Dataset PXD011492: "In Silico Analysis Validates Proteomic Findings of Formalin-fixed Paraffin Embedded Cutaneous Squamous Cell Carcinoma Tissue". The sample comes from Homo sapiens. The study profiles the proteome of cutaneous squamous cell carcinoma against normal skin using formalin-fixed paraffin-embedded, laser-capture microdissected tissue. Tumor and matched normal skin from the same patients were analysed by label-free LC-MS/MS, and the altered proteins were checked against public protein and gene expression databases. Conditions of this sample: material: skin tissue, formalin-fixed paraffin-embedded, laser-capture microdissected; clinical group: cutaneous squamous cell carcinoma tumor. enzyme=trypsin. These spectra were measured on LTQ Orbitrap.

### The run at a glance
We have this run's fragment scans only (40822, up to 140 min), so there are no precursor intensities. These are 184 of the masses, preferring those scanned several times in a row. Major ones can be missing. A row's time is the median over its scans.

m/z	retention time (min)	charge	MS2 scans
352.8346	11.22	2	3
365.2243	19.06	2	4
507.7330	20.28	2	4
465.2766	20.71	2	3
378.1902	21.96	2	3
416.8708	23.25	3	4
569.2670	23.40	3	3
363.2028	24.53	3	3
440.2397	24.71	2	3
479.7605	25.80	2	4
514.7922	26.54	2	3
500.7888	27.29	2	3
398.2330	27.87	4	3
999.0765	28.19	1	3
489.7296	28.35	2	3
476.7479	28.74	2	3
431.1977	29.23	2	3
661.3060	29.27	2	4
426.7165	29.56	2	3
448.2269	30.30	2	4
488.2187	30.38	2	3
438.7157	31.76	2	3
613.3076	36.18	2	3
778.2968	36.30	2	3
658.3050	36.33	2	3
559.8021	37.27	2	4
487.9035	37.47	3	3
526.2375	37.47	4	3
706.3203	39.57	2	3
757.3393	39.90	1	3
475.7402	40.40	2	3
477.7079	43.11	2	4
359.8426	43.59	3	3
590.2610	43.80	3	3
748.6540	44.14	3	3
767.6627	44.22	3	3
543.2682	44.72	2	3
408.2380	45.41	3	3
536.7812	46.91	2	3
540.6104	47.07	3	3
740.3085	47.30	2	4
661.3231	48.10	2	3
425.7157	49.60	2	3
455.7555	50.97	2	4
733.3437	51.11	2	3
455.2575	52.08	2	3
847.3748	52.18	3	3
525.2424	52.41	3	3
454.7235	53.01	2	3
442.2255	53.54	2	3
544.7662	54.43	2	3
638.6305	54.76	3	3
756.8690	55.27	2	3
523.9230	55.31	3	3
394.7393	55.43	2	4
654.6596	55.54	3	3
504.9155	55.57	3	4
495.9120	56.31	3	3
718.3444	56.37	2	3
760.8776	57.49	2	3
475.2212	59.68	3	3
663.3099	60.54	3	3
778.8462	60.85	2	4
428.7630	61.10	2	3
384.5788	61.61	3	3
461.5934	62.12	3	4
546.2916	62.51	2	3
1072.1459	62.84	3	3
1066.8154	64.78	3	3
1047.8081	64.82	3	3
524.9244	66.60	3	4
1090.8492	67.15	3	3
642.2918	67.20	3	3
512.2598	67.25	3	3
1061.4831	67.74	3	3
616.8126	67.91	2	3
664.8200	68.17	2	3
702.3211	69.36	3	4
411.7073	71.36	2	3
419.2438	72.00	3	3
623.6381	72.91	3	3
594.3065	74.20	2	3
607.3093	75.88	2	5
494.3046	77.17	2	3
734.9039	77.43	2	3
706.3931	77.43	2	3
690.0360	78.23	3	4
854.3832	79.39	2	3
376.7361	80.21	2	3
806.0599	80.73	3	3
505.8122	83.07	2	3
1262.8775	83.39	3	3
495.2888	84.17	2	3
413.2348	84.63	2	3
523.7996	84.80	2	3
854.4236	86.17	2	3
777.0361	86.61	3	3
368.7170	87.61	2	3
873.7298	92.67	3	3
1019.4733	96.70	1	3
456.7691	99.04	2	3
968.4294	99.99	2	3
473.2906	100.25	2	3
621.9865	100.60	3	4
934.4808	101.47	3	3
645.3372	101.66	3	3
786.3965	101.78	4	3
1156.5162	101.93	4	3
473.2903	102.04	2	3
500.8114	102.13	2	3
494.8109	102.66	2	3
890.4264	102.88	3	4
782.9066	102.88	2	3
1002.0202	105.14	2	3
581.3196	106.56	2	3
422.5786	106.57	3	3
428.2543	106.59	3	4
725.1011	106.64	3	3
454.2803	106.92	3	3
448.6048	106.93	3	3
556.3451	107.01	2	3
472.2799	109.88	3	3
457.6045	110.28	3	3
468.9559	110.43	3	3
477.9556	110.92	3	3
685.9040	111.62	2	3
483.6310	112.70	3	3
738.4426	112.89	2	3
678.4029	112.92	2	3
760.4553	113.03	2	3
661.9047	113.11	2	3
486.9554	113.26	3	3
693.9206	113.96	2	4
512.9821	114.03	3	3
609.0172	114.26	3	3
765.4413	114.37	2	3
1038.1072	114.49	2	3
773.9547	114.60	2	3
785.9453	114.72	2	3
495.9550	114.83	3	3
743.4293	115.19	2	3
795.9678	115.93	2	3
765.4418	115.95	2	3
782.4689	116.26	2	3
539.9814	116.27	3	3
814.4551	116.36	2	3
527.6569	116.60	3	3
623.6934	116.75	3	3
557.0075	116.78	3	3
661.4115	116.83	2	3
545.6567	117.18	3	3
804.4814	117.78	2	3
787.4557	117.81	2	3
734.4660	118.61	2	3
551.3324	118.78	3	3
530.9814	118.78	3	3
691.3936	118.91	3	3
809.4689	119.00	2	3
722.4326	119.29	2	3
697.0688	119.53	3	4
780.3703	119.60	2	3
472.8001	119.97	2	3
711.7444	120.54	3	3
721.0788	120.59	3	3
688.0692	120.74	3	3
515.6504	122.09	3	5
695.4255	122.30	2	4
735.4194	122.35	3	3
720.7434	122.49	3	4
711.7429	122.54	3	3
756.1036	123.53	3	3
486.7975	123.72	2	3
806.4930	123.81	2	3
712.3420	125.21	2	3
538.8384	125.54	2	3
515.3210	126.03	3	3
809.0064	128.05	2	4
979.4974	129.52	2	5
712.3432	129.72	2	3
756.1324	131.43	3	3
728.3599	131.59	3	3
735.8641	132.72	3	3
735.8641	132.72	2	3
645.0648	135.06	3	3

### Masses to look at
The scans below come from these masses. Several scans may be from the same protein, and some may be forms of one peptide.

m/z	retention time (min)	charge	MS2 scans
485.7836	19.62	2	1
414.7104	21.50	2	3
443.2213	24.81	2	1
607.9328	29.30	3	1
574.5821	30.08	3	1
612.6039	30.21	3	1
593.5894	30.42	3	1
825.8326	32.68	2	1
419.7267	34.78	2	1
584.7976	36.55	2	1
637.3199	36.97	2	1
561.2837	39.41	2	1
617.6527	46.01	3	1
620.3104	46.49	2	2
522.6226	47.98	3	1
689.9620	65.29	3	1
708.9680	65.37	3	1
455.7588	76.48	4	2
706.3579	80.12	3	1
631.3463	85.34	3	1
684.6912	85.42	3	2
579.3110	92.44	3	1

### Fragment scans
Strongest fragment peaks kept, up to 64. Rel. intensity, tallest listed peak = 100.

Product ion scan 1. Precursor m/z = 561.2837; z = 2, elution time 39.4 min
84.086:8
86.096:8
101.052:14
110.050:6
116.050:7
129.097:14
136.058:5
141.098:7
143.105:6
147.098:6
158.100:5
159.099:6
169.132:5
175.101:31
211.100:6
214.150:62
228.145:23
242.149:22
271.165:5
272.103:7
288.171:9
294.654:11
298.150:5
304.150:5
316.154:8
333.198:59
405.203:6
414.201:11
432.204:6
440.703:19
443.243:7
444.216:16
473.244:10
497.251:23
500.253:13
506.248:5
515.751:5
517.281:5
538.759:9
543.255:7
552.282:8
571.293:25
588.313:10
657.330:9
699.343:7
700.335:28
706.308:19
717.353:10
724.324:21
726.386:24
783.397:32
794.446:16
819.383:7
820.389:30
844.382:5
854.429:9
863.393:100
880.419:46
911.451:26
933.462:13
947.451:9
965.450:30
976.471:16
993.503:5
Assignment: [Carbamidomethyl]-ALYEAGERR [0.90]
Ions assigned: [(86.10, "imm L/I"), (214.15, "a2"), (242.15, "b2"), (405.20, "b3"), (432.20, "y7-NH3²⁺"), (443.24, "y3-NH3"), (497.25, "y8²⁺"), (500.25, "y4-NH3"), (517.28, "y4"), (552.28, "prec-H2O²⁺"), (571.29, "y5-NH3"), (588.31, "y5"), (699.34, "y6-H2O"), (700.34, "y6-NH3"), (717.35, "y6"), (863.39, "y7-NH3"), (880.42, "y7"), (947.45, "b8"), (976.47, "y8-NH3"), (993.50, "y8")]

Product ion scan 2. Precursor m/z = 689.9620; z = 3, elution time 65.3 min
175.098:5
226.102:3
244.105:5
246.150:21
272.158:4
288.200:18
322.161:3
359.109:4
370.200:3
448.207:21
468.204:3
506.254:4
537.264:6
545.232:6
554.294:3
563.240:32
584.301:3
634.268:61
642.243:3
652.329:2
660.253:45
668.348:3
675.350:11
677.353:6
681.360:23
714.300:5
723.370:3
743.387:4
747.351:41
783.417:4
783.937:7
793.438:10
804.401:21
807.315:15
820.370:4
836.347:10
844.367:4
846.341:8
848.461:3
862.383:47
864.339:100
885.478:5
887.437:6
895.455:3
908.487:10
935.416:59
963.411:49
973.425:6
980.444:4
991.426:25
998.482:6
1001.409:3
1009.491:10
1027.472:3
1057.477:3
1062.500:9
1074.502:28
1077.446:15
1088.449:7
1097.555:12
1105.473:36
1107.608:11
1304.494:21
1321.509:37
Assignment: GDRSEDFGVNEDLADSDAR [0.99]
Ions assigned: [(246.15, "y2"), (448.21, "y4"), (545.23, "b5"), (563.24, "y5"), (634.27, "y6"), (642.24, "b6-H2O"), (660.25, "b6"), (747.35, "y7"), (807.32, "b7"), (836.35, "a8"), (844.37, "y8-H2O"), (846.34, "b8-H2O"), (862.38, "y8"), (864.34, "b8"), (935.42, "a9"), (963.41, "b9"), (973.43, "y9-H2O"), (991.43, "y9"), (1077.45, "b10"), (1088.45, "y10-NH3"), (1105.47, "y10"), (1304.49, "b12-NH3"), (1321.51, "b12")]

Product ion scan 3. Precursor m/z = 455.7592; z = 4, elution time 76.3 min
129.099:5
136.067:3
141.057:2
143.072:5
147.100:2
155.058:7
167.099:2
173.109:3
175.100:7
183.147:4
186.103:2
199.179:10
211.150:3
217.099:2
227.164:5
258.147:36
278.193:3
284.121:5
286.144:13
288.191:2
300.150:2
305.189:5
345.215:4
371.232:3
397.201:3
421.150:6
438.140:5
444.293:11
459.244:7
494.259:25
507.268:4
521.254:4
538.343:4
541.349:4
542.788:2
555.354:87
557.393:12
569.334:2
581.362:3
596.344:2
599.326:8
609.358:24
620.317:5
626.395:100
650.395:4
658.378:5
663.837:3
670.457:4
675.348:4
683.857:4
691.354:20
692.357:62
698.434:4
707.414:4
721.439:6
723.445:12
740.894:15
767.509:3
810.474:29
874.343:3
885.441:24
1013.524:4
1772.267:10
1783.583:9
Assignment: LLLPGELAKH[Carbamidomethyl]AVSEGTK [0.75]
Ions assigned: [(129.10, "y1-H2O"), (199.18, "a2"), (284.12, "internal-PGE"), (300.15, "internal-GEL"), (494.26, "y14³⁺"), (507.27, "y9²⁺"), (521.25, "y5"), (542.79, "y10²⁺"), (599.33, "y11²⁺"), (620.32, "y6"), (650.40, "b12²⁺"), (663.84, "y12²⁺"), (683.86, "y13-NH3²⁺"), (691.35, "y7"), (692.36, "y13²⁺"), (740.89, "y14²⁺"), (885.44, "y8"), (1013.52, "y9")]

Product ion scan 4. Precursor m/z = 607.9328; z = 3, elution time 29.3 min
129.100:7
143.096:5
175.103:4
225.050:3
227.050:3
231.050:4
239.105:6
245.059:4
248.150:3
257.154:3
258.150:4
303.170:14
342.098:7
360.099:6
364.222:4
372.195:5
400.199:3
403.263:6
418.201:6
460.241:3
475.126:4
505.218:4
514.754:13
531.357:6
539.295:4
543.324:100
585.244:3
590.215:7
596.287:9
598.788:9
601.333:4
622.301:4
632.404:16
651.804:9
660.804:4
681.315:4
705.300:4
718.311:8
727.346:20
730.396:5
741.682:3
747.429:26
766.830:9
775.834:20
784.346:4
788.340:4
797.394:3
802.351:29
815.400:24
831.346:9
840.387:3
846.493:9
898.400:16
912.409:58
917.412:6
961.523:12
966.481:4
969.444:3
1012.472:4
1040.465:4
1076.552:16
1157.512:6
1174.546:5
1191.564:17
Assignment: AAEDDEDDDVDTKKQK [0.99]
Ions assigned: [(129.10, "y1-H2O"), (360.10, "internal-EDD"), (403.26, "y3"), (475.13, "internal-DDED"), (531.36, "y4"), (596.29, "y10²⁺"), (632.40, "y5"), (651.80, "y11-H2O²⁺"), (660.80, "y11²⁺"), (730.40, "y6-NH3"), (747.43, "y6"), (766.83, "y13-H2O²⁺"), (775.83, "y13²⁺"), (831.35, "y14-H2O²⁺"), (846.49, "y7"), (961.52, "y8"), (1076.55, "y9"), (1174.55, "y10-NH3"), (1191.56, "y10")]

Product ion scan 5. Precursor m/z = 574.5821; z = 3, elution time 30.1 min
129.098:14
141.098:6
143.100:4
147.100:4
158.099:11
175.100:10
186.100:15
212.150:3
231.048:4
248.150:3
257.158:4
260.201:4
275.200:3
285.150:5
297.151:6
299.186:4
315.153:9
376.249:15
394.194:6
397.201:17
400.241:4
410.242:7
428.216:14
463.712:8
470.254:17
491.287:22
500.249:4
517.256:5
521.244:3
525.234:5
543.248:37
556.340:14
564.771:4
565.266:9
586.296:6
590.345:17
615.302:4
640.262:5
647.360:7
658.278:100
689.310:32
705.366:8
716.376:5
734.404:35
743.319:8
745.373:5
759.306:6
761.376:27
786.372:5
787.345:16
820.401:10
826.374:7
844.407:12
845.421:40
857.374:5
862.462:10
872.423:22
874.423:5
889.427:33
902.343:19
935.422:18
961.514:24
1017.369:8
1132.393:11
Assignment: RAAEDDEDDDVDTKK [0.99]
Ions assigned: [(299.19, "b3"), (376.25, "y3"), (428.22, "b4"), (491.29, "y4"), (525.23, "b5-H2O"), (543.25, "b5"), (590.35, "y5"), (640.26, "b6-H2O"), (658.28, "b6"), (705.37, "y6"), (820.40, "y7"), (902.34, "b8"), (935.42, "y8"), (1017.37, "b9"), (1132.39, "b10")]

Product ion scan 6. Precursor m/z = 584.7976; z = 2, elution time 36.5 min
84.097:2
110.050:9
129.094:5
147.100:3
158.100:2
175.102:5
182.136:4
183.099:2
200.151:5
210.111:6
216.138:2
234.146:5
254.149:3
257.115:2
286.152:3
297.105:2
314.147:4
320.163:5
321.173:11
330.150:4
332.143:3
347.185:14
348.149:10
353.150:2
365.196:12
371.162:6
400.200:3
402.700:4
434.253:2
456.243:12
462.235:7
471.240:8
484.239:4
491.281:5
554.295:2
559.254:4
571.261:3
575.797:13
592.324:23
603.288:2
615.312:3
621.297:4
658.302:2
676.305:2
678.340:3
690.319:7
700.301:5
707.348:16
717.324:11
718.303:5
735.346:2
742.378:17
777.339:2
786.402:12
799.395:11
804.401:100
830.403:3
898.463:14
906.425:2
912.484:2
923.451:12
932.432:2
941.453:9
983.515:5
Assignment: QVHPDTGISSK [0.99]
Ions assigned: [(216.14, "y2-H2O"), (234.15, "y2"), (321.17, "y3"), (347.19, "b3-H2O"), (365.20, "b3"), (402.70, "y8²⁺"), (434.25, "y4"), (462.24, "y9-H2O²⁺"), (471.24, "y9²⁺"), (484.24, "internal-PDTGI"), (491.28, "y5"), (559.25, "b5-H2O"), (575.80, "prec-H2O²⁺"), (592.32, "y6"), (690.32, "y7-NH3"), (707.35, "y7"), (717.32, "b7-H2O"), (718.30, "b7-NH3"), (735.35, "b7"), (786.40, "y8-H2O"), (804.40, "y8"), (830.40, "b8-H2O"), (923.45, "y9-H2O"), (941.45, "y9")]

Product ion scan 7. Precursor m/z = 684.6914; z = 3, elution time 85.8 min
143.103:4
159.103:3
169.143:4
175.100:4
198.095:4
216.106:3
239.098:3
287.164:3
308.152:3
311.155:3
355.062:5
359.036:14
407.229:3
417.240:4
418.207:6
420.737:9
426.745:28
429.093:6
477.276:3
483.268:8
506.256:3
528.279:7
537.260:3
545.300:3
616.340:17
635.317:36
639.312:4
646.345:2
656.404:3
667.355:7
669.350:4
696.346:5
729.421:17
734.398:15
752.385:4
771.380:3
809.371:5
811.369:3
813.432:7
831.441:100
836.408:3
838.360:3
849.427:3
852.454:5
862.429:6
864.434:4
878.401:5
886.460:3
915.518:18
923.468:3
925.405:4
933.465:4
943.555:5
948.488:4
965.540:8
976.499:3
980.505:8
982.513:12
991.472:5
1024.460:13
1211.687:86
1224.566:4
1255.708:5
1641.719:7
Assignment: [Carbamidomethyl]-GTLSDEHAGVISVLAQQAAK [0.25] or GTLSDEH[Carbamidomethyl]AGVISVLAQQAAK [0.10]
These differ only in where the modification sits.
Ions assigned under the best match: [(417.24, "y4"), (528.28, "y5-NH3"), (545.30, "y5"), (616.34, "y6"), (729.42, "y7"), (862.43, "y17²⁺"), (915.52, "y9"), (925.41, "b9"), (1024.46, "b10"), (1224.57, "b12"), (1255.71, "y13")]

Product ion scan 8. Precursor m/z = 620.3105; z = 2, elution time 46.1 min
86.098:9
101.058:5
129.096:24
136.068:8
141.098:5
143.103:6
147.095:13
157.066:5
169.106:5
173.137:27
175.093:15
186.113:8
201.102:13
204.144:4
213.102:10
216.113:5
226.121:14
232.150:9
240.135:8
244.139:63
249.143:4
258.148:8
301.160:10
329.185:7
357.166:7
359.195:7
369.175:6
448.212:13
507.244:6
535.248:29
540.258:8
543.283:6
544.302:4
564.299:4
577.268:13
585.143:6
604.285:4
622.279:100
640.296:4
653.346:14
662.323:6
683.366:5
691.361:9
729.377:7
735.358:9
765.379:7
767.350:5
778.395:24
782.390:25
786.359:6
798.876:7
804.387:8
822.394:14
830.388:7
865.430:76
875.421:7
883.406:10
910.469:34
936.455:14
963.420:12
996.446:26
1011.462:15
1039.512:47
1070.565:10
Assignment: SSSISSFK[Carbamidomethyl]DPK [0.55] or SSSISSFKD[Carbamidomethyl]PK [0.05]
These differ only in where the modification sits.
Ions assigned under the best match: [(86.10, "imm L/I"), (357.17, "b4-H2O"), (359.20, "y3"), (544.30, "y4"), (691.36, "y5"), (778.40, "y6"), (865.43, "y7"), (996.45, "b9")]

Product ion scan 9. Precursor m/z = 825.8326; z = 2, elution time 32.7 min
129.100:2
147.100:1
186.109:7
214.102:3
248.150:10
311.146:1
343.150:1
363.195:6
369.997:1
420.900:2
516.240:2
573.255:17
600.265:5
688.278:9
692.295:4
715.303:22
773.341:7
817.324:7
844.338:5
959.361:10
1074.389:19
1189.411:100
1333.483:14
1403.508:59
Assignment: [Carbamidomethyl]-RAAEDDEDDDVDTK [0.50] or RAAE[Carbamidomethyl]DDEDDDVDTK [0.10] or RAAED[Carbamidomethyl]DEDDDVDTK [0.05]
These differ only in where the modification sits.
Ions assigned under the best match: [(129.10, "y1-H2O"), (600.27, "b5"), (692.30, "y6"), (715.30, "b6"), (817.32, "prec-NH3²⁺"), (844.34, "b7"), (959.36, "b8"), (1074.39, "b9"), (1189.41, "b10"), (1403.51, "b12")]

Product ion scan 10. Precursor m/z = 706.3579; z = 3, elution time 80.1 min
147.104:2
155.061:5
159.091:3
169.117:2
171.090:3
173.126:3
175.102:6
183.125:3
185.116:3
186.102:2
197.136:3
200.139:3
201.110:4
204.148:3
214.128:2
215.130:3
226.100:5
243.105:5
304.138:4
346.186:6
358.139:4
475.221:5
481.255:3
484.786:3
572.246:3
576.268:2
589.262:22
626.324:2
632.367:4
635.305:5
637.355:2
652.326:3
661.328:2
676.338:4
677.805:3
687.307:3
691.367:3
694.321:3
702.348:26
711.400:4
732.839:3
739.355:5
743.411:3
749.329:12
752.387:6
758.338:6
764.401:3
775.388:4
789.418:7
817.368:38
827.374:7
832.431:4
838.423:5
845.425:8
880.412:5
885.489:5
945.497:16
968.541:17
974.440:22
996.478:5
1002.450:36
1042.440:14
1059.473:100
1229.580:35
Assignment: NQAKFSLVGIGGQDLNEGNR [0.99]
Ions assigned: [(200.14, "internal-AK"), (243.11, "b2"), (346.19, "y3"), (475.22, "y4"), (572.25, "y5-NH3"), (589.26, "y5"), (676.34, "b6"), (702.35, "y6"), (789.42, "b7"), (817.37, "y7"), (838.42, "y16²⁺"), (945.50, "b9"), (1002.45, "y9"), (1042.44, "y10-NH3"), (1059.47, "y10"), (1229.58, "y12")]

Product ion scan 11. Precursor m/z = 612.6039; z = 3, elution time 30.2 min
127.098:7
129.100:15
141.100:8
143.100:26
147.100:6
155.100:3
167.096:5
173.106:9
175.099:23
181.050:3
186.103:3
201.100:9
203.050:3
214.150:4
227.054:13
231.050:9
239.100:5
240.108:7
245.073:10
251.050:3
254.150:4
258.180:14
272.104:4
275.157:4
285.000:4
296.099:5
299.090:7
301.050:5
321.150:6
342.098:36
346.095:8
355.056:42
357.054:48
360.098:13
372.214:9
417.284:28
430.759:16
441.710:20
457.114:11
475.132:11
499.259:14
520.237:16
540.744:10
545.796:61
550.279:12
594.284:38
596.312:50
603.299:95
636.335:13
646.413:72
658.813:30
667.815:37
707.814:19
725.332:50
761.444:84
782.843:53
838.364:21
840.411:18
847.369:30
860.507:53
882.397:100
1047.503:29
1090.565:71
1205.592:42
Compared with scan 4, the neutral mass is about 14.01 Da heavier. Moved by the same mass: scan 4's y3 to 417.28, y5 to 646.41, y6 to 761.44, y7 to 860.51, y9 to 1090.57.
Assignment: AAEDDEDDDVDTKK[Methyl]QK [0.80] or AAEDDEDDDVDTK[Methyl]KQK [0.05]
These differ only in where the modification sits.
Ions assigned under the best match: [(129.10, "y1-H2O"), (245.07, "internal-ED"), (360.10, "internal-EDD"), (417.28, "y3"), (430.76, "y7²⁺"), (594.28, "y10-H2O²⁺"), (603.30, "y10²⁺"), (646.41, "y5"), (658.81, "y11-H2O²⁺"), (667.82, "y11²⁺"), (725.33, "y12²⁺"), (761.44, "y6"), (782.84, "y13²⁺"), (838.36, "y14-H2O²⁺"), (847.37, "y14²⁺"), (860.51, "y7"), (1090.57, "y9"), (1205.59, "y10")]

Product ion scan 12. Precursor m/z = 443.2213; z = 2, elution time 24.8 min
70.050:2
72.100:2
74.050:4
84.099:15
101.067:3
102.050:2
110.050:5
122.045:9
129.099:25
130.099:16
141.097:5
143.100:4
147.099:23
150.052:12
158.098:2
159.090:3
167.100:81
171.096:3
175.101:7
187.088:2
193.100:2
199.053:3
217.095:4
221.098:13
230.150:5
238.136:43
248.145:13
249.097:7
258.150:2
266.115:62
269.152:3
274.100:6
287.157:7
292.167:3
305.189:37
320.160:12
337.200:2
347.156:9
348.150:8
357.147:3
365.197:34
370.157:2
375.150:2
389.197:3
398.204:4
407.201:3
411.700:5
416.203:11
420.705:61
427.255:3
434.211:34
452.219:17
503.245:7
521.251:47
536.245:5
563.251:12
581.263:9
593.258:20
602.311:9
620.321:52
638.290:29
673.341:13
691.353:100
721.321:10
Assignment: [Carbamidomethyl]-HAVSEGTK [0.55] or H[Carbamidomethyl]AVSEGTK [0.35]
These differ only in where the modification sits.
Ions assigned under the best match: [(129.10, "y1-H2O"), (230.15, "y2-H2O"), (274.10, "internal-SEG"), (337.20, "a3"), (365.20, "b3"), (375.15, "internal-SEGT"), (416.20, "y4-H2O"), (434.21, "b4-H2O"), (452.22, "b4"), (503.25, "y5-H2O"), (521.25, "y5"), (563.25, "b5-H2O"), (581.26, "b5"), (602.31, "y6-H2O"), (620.32, "y6"), (638.29, "b6"), (673.34, "y7-H2O"), (691.35, "y7"), (721.32, "b7-H2O")]

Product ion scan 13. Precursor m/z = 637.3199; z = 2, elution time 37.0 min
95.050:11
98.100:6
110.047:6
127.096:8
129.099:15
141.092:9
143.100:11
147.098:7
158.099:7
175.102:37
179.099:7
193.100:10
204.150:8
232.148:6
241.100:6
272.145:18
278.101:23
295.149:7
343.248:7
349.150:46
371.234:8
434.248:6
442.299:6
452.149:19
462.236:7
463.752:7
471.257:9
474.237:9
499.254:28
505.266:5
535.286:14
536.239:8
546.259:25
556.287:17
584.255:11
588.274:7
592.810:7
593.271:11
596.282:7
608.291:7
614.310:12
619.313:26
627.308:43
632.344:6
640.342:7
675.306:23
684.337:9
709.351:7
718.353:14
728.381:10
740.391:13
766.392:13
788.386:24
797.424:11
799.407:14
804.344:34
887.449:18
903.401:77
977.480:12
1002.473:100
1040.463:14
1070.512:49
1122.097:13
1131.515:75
Assignment: K[Methyl]EVVEEAENGR [0.85]
Ions assigned: [(371.23, "b3"), (546.26, "y5"), (675.31, "y6"), (728.38, "b6"), (799.41, "b7"), (804.34, "y7"), (903.40, "y8"), (1002.47, "y9"), (1131.52, "y10")]

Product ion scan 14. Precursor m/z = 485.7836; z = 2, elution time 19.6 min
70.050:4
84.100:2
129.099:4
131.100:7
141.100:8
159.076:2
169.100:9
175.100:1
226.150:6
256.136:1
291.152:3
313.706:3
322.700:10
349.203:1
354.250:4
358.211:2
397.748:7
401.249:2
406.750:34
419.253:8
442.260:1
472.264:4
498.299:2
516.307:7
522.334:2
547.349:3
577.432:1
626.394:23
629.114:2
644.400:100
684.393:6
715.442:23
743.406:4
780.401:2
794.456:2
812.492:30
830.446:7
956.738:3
Assignment: SAPAPKKGSK [0.99]
Ions assigned: [(159.08, "b2"), (313.71, "y6-H2O²⁺"), (322.70, "y6²⁺"), (397.75, "y8-H2O²⁺"), (401.25, "y4-H2O"), (406.75, "y8²⁺"), (419.25, "y4"), (442.26, "y9²⁺"), (498.30, "internal-PKKGS"), (522.33, "internal-PAPKK"), (547.35, "y5"), (626.39, "y6-H2O"), (644.40, "y6"), (715.44, "y7"), (812.49, "y8")]

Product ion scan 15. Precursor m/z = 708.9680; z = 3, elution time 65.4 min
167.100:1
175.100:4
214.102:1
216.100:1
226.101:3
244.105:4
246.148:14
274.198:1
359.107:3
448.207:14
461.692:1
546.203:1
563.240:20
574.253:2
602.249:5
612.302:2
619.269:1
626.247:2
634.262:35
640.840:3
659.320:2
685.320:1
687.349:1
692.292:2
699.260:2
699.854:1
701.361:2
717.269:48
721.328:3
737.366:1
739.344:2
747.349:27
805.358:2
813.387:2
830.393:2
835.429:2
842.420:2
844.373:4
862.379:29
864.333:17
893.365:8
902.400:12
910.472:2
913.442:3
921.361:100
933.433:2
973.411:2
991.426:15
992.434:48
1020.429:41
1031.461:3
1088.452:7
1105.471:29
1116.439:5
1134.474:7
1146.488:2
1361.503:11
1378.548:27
Relative to scan 2, this peptide measures about 57.02 Da heavier. The peaks in common include scan 2's y4, y5, y6, y7, y8, y9 and y10. Shifted by that mass: scan 2's b5 to 602.25, b6 to 717.27, b7 to 864.33, b8 to 921.36, b9 to 1020.43.
Assignment: [Carbamidomethyl]-GDRSEDFGVNEDLADSDAR [0.65]
Ions assigned: [(216.10, "y4-NH3²⁺"), (448.21, "y4"), (546.20, "y5-NH3"), (563.24, "y5"), (574.25, "a5"), (602.25, "b5"), (634.26, "y6"), (699.26, "b6-H2O"), (717.27, "b6"), (747.35, "y7"), (844.37, "y8-H2O"), (862.38, "y8"), (864.33, "b7"), (893.37, "a8"), (921.36, "b8"), (973.41, "y9-H2O"), (991.43, "y9"), (992.43, "a9"), (1020.43, "b9"), (1088.45, "y10-NH3"), (1105.47, "y10"), (1116.44, "b10-H2O"), (1134.47, "b10"), (1361.50, "b12-NH3"), (1378.55, "b12")]

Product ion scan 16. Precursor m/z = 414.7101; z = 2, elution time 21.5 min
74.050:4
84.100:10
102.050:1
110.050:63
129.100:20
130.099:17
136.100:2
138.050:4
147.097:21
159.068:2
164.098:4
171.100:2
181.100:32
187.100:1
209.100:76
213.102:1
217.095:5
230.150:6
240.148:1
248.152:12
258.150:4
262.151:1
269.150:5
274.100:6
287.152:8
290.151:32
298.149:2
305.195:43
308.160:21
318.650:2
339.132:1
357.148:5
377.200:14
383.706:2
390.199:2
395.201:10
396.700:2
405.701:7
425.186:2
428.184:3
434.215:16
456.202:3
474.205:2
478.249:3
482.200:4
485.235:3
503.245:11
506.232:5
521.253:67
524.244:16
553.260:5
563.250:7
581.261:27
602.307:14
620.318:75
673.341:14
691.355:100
Assignment: HAVSEGTK [0.99]
Ions assigned: [(129.10, "y1-H2O"), (209.10, "b2"), (230.15, "y2-H2O"), (274.10, "internal-SEG"), (395.20, "b4"), (405.70, "prec-H2O²⁺"), (434.22, "y4"), (503.25, "y5-H2O"), (506.23, "b5-H2O"), (521.25, "y5"), (524.24, "b5"), (563.25, "b6-H2O"), (581.26, "b6"), (602.31, "y6-H2O"), (620.32, "y6"), (673.34, "y7-H2O"), (691.36, "y7")]

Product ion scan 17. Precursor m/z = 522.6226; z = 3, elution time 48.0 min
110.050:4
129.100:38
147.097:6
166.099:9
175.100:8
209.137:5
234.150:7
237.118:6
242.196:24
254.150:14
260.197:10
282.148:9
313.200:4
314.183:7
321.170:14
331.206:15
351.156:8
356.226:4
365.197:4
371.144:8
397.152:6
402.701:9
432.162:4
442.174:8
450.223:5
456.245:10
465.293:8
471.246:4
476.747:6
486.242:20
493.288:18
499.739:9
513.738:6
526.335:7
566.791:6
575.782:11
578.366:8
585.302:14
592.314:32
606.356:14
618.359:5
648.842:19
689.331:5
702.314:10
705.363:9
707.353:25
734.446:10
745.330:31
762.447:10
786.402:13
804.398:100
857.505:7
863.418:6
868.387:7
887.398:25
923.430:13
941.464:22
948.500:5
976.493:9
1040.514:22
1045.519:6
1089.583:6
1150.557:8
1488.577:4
Assignment: [Carbamidomethyl]-VLKQVHPDTGISSK [0.35]
Ions assigned: [(129.10, "a1"), (313.20, "b5²⁺"), (321.17, "y3"), (356.23, "internal-KQV"), (402.70, "y8²⁺"), (471.25, "y9²⁺"), (526.34, "b4"), (575.78, "y11-H2O²⁺"), (592.31, "y6"), (648.84, "y12²⁺"), (689.33, "y7-H2O"), (707.35, "y7"), (762.45, "b6"), (786.40, "y8-H2O"), (804.40, "y8"), (923.43, "y9-H2O"), (941.46, "y9"), (1040.51, "y10"), (1150.56, "y11-H2O")]

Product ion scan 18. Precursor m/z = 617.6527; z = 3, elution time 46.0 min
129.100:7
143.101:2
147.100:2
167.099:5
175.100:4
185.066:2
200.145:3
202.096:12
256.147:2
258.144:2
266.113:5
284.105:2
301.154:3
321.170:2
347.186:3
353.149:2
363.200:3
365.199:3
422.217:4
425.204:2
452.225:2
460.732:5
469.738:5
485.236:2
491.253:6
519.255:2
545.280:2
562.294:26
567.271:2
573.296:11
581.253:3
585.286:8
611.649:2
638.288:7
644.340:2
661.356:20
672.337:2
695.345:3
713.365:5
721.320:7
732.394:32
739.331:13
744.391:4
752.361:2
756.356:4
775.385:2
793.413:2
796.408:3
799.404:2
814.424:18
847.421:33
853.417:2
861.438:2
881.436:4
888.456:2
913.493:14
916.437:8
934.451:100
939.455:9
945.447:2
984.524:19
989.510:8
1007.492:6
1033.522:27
Assignment: [Carbamidomethyl]-HAVSEGTKAVTKYTSSK [0.55] or H[Carbamidomethyl]AVSEGTKAVTKYTSSK [0.20]
These differ only in where the modification sits.
Ions assigned under the best match: [(129.10, "y1-H2O"), (258.14, "internal-AVS"), (321.17, "y3"), (347.19, "b3-H2O"), (365.20, "b3"), (422.22, "y4"), (425.20, "b8-H2O²⁺"), (452.23, "b4"), (460.73, "b9-H2O²⁺"), (469.74, "b9²⁺"), (567.27, "y5-H2O"), (581.25, "b5"), (585.29, "y5"), (611.65, "prec-H2O³⁺"), (638.29, "b6"), (713.37, "y6"), (721.32, "b7-H2O"), (739.33, "b7"), (793.41, "y15²⁺"), (796.41, "y7-H2O"), (814.42, "y7"), (913.49, "y8"), (984.52, "y9")]

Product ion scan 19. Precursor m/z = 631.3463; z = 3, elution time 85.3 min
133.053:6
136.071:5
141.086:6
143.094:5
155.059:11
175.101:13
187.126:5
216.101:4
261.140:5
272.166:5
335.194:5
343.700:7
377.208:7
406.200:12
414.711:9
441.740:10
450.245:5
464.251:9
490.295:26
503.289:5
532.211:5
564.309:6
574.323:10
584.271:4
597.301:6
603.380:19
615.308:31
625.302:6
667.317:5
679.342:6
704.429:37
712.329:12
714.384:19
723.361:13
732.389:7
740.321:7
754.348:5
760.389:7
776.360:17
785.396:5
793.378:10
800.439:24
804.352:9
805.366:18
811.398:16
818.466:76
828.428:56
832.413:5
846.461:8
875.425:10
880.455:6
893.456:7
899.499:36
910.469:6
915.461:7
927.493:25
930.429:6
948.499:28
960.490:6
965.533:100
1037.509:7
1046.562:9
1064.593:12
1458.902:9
Assignment: [Carbamidomethyl]-RKGTDVNVFNTILTTR [0.55] or RK[Carbamidomethyl]GTDVNVFNTILTTR [0.10]
These differ only in where the modification sits.
Ions assigned under the best match: [(377.21, "y3"), (406.20, "b7-NH3²⁺"), (464.25, "b8²⁺"), (490.30, "y4"), (597.30, "b5-H2O"), (603.38, "y5"), (704.43, "y6"), (714.38, "b6"), (811.40, "b7-NH3"), (818.47, "y7"), (828.43, "b7"), (899.50, "a8"), (910.47, "b8-NH3"), (927.49, "b8"), (948.50, "y8-NH3"), (965.53, "y8"), (1064.59, "y9")]

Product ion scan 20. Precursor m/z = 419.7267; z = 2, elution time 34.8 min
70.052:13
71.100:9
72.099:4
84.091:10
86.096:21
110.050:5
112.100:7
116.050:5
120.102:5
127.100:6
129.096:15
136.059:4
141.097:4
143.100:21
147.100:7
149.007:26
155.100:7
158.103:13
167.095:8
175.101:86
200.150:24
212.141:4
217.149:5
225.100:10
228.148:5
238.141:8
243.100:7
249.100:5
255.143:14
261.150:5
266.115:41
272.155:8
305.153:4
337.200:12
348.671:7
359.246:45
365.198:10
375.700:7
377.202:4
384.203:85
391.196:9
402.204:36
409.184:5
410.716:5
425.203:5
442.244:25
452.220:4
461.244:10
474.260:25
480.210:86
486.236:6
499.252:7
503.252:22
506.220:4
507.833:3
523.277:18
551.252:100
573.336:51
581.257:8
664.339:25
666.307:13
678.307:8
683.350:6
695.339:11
Assignment: [Carbamidomethyl]-AHVDALR [0.25] or AH[Carbamidomethyl]VDALR [0.25]
These differ only in where the modification sits.
Ions assigned under the best match: [(86.10, "imm L/I"), (337.20, "a3"), (359.25, "y3"), (365.20, "b3"), (474.26, "y4"), (551.25, "b5"), (573.34, "y5"), (664.34, "b6")]

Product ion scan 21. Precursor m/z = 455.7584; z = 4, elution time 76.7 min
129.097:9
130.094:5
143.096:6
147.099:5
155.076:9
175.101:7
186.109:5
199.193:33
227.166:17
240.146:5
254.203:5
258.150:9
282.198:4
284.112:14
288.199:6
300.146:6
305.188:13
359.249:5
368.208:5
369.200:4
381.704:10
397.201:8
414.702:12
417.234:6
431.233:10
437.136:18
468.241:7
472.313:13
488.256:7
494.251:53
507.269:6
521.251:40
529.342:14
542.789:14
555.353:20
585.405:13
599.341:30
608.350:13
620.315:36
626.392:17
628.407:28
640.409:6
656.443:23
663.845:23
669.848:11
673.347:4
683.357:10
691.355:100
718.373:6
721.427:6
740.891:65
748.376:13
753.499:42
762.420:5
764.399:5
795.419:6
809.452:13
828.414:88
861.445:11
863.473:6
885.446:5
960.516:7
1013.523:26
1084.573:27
Assignment: LLLPGELAK[Carbamidomethyl]HAVSEGTK [0.45] or LLLPGELAKH[Carbamidomethyl]AVSEGTK [0.30]
These differ only in where the modification sits.
Ions assigned under the best match: [(305.19, "y3"), (468.24, "internal-PGELA"), (494.25, "y14³⁺"), (507.27, "y9²⁺"), (521.25, "y5"), (542.79, "y10²⁺"), (599.34, "y11²⁺"), (620.32, "y6"), (663.85, "y12²⁺"), (673.35, "y7-H2O"), (683.36, "y13-H2O²⁺"), (691.36, "y7"), (740.89, "y14²⁺"), (828.41, "y8"), (1013.52, "y9"), (1084.57, "y10")]

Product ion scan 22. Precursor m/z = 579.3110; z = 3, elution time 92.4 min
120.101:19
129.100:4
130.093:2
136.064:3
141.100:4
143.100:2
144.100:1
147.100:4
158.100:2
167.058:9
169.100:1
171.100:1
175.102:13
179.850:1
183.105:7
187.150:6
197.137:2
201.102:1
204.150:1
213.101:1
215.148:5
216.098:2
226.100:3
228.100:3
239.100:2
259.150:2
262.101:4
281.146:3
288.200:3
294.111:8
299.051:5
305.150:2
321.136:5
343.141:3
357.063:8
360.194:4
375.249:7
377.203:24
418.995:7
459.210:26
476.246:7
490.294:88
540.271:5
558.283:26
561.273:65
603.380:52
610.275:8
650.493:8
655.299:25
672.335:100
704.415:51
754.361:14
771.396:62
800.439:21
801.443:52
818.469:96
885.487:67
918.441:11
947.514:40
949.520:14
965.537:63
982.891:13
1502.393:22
Assignment: [Carbamidomethyl]-KGTDVNVFNTILTTR [0.20] or KGTD[Carbamidomethyl]VNVFNTILTTR [0.05] or K[Carbamidomethyl]GTDVNVFNTILTTR [0.05]
These differ only in where the modification sits.
Ions assigned under the best match: [(215.15, "a2"), (216.10, "internal-NT"), (476.25, "internal-FNTI"), (490.29, "y4"), (540.27, "b5-H2O"), (558.28, "b5"), (603.38, "y5"), (655.30, "b6-NH3"), (771.40, "b7"), (801.44, "y7-NH3"), (818.47, "y7"), (965.54, "y8")]

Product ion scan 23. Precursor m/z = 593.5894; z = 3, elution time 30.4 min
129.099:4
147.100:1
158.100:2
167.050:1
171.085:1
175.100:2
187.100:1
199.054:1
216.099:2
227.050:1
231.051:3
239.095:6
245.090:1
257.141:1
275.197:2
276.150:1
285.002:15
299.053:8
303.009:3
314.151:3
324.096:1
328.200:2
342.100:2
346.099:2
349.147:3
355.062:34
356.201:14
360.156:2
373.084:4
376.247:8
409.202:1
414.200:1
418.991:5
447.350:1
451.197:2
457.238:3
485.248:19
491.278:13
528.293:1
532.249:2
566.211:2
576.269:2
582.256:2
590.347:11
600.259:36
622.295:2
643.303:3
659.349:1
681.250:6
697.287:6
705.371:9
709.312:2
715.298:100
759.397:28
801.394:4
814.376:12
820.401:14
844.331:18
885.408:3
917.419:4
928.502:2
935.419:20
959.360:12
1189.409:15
Relative to scan 5, the neutral mass is about 57.02 Da heavier. The peaks in common include that scan's y3, y4, y5, y6, y7 and y8. Shifted by that mass: scan 5's b3 to 356.20, b4 to 485.25, b5 to 600.26, b6 to 715.30, b8 to 959.36.
Assignment: [Carbamidomethyl]-RAAEDDEDDDVDTKK [0.70]
Ions assigned: [(328.20, "a3"), (349.15, "b6-H2O²⁺"), (356.20, "b3"), (376.25, "y3"), (485.25, "b4"), (491.28, "y4"), (582.26, "b5-H2O"), (590.35, "y5"), (600.26, "b5"), (697.29, "b6-H2O"), (705.37, "y6"), (715.30, "b6"), (820.40, "y7"), (844.33, "b7"), (917.42, "y8-H2O"), (935.42, "y8"), (959.36, "b8"), (1189.41, "b10")]

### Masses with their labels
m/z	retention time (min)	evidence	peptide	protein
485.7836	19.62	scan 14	SAPAPKKGSK	H2BC5 (or a close relative)
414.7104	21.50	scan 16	HAVSEGTK	H2BC5 (or a close relative)
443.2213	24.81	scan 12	[Carbamidomethyl]-HAVSEGTK (site uncertain)	H2BC5 (or a close relative)
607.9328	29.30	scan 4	AAEDDEDDDVDTKKQK	PTMA
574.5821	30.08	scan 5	RAAEDDEDDDVDTKK	PTMA
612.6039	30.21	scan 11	AAEDDEDDDVDTKK[Methyl]QK (site uncertain)	PTMA
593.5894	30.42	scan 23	[Carbamidomethyl]-RAAEDDEDDDVDTKK (uncertain)	PTMA, if the peptide is right
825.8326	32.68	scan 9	[Carbamidomethyl]-RAAEDDEDDDVDTK (uncertain)	PTMA, if the peptide is right
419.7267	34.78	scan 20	[Carbamidomethyl]-AHVDALR (only a guess)	APOA1, if the peptide is right
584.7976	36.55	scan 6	QVHPDTGISSK	H2BC5 (or a close relative)
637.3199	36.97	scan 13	K[Methyl]EVVEEAENGR	PTMA
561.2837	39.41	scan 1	[Carbamidomethyl]-ALYEAGERR	ANXA1
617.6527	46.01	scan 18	[Carbamidomethyl]-HAVSEGTKAVTKYTSSK (uncertain)	H2BC5 (or a close relative), if the peptide is right
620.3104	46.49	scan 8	SSSISSFK[Carbamidomethyl]DPK (uncertain)	LCP1, if the peptide is right
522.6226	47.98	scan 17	[Carbamidomethyl]-VLKQVHPDTGISSK (only a guess)	H2BC5 (or a close relative), if the peptide is right
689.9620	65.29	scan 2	GDRSEDFGVNEDLADSDAR	ANXA1
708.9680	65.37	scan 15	[Carbamidomethyl]-GDRSEDFGVNEDLADSDAR (uncertain)	ANXA1, if the peptide is right
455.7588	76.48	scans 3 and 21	LLLPGELAKH[Carbamidomethyl]AVSEGTK (uncertain)	H2BC5 (or a close relative), if the peptide is right
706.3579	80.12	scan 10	NQAKFSLVGIGGQDLNEGNR	LCP1
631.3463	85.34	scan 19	[Carbamidomethyl]-RKGTDVNVFNTILTTR (uncertain)	ANXA1, if the peptide is right
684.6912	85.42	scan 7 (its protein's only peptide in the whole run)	[Carbamidomethyl]-GTLSDEHAGVISVLAQQAAK (only a guess)	LAMTOR5, if the peptide is right (rests on one peptide)
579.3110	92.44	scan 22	[Carbamidomethyl]-KGTDVNVFNTILTTR (only a guess)	ANXA1, if the peptide is right

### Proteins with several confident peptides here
- Scans 1 and 2: 2 peptides of Annexin A1 (ANXA1, P04083). These scans cover residues 186-213 of its 346 residues. Scans 15, 19 and 22 may belong here too.
- Scans 4, 5, 11 and 13: 3 peptides of Prothymosin alpha (PTMA, P06454). These scans cover residues 21-31 and 90-106 of its 111 residues. Scans 9 and 23 may belong here too.
- Scans 6, 12, 14 and 16: 3 peptides of Histone H2B type 1-D (H2BC5, P58876). These scans cover residues 7-16, 48-58 and 110-117 of its 126 residues. Each could also come from a close relative. Scans 3, 17, 18 and 21 may belong here too.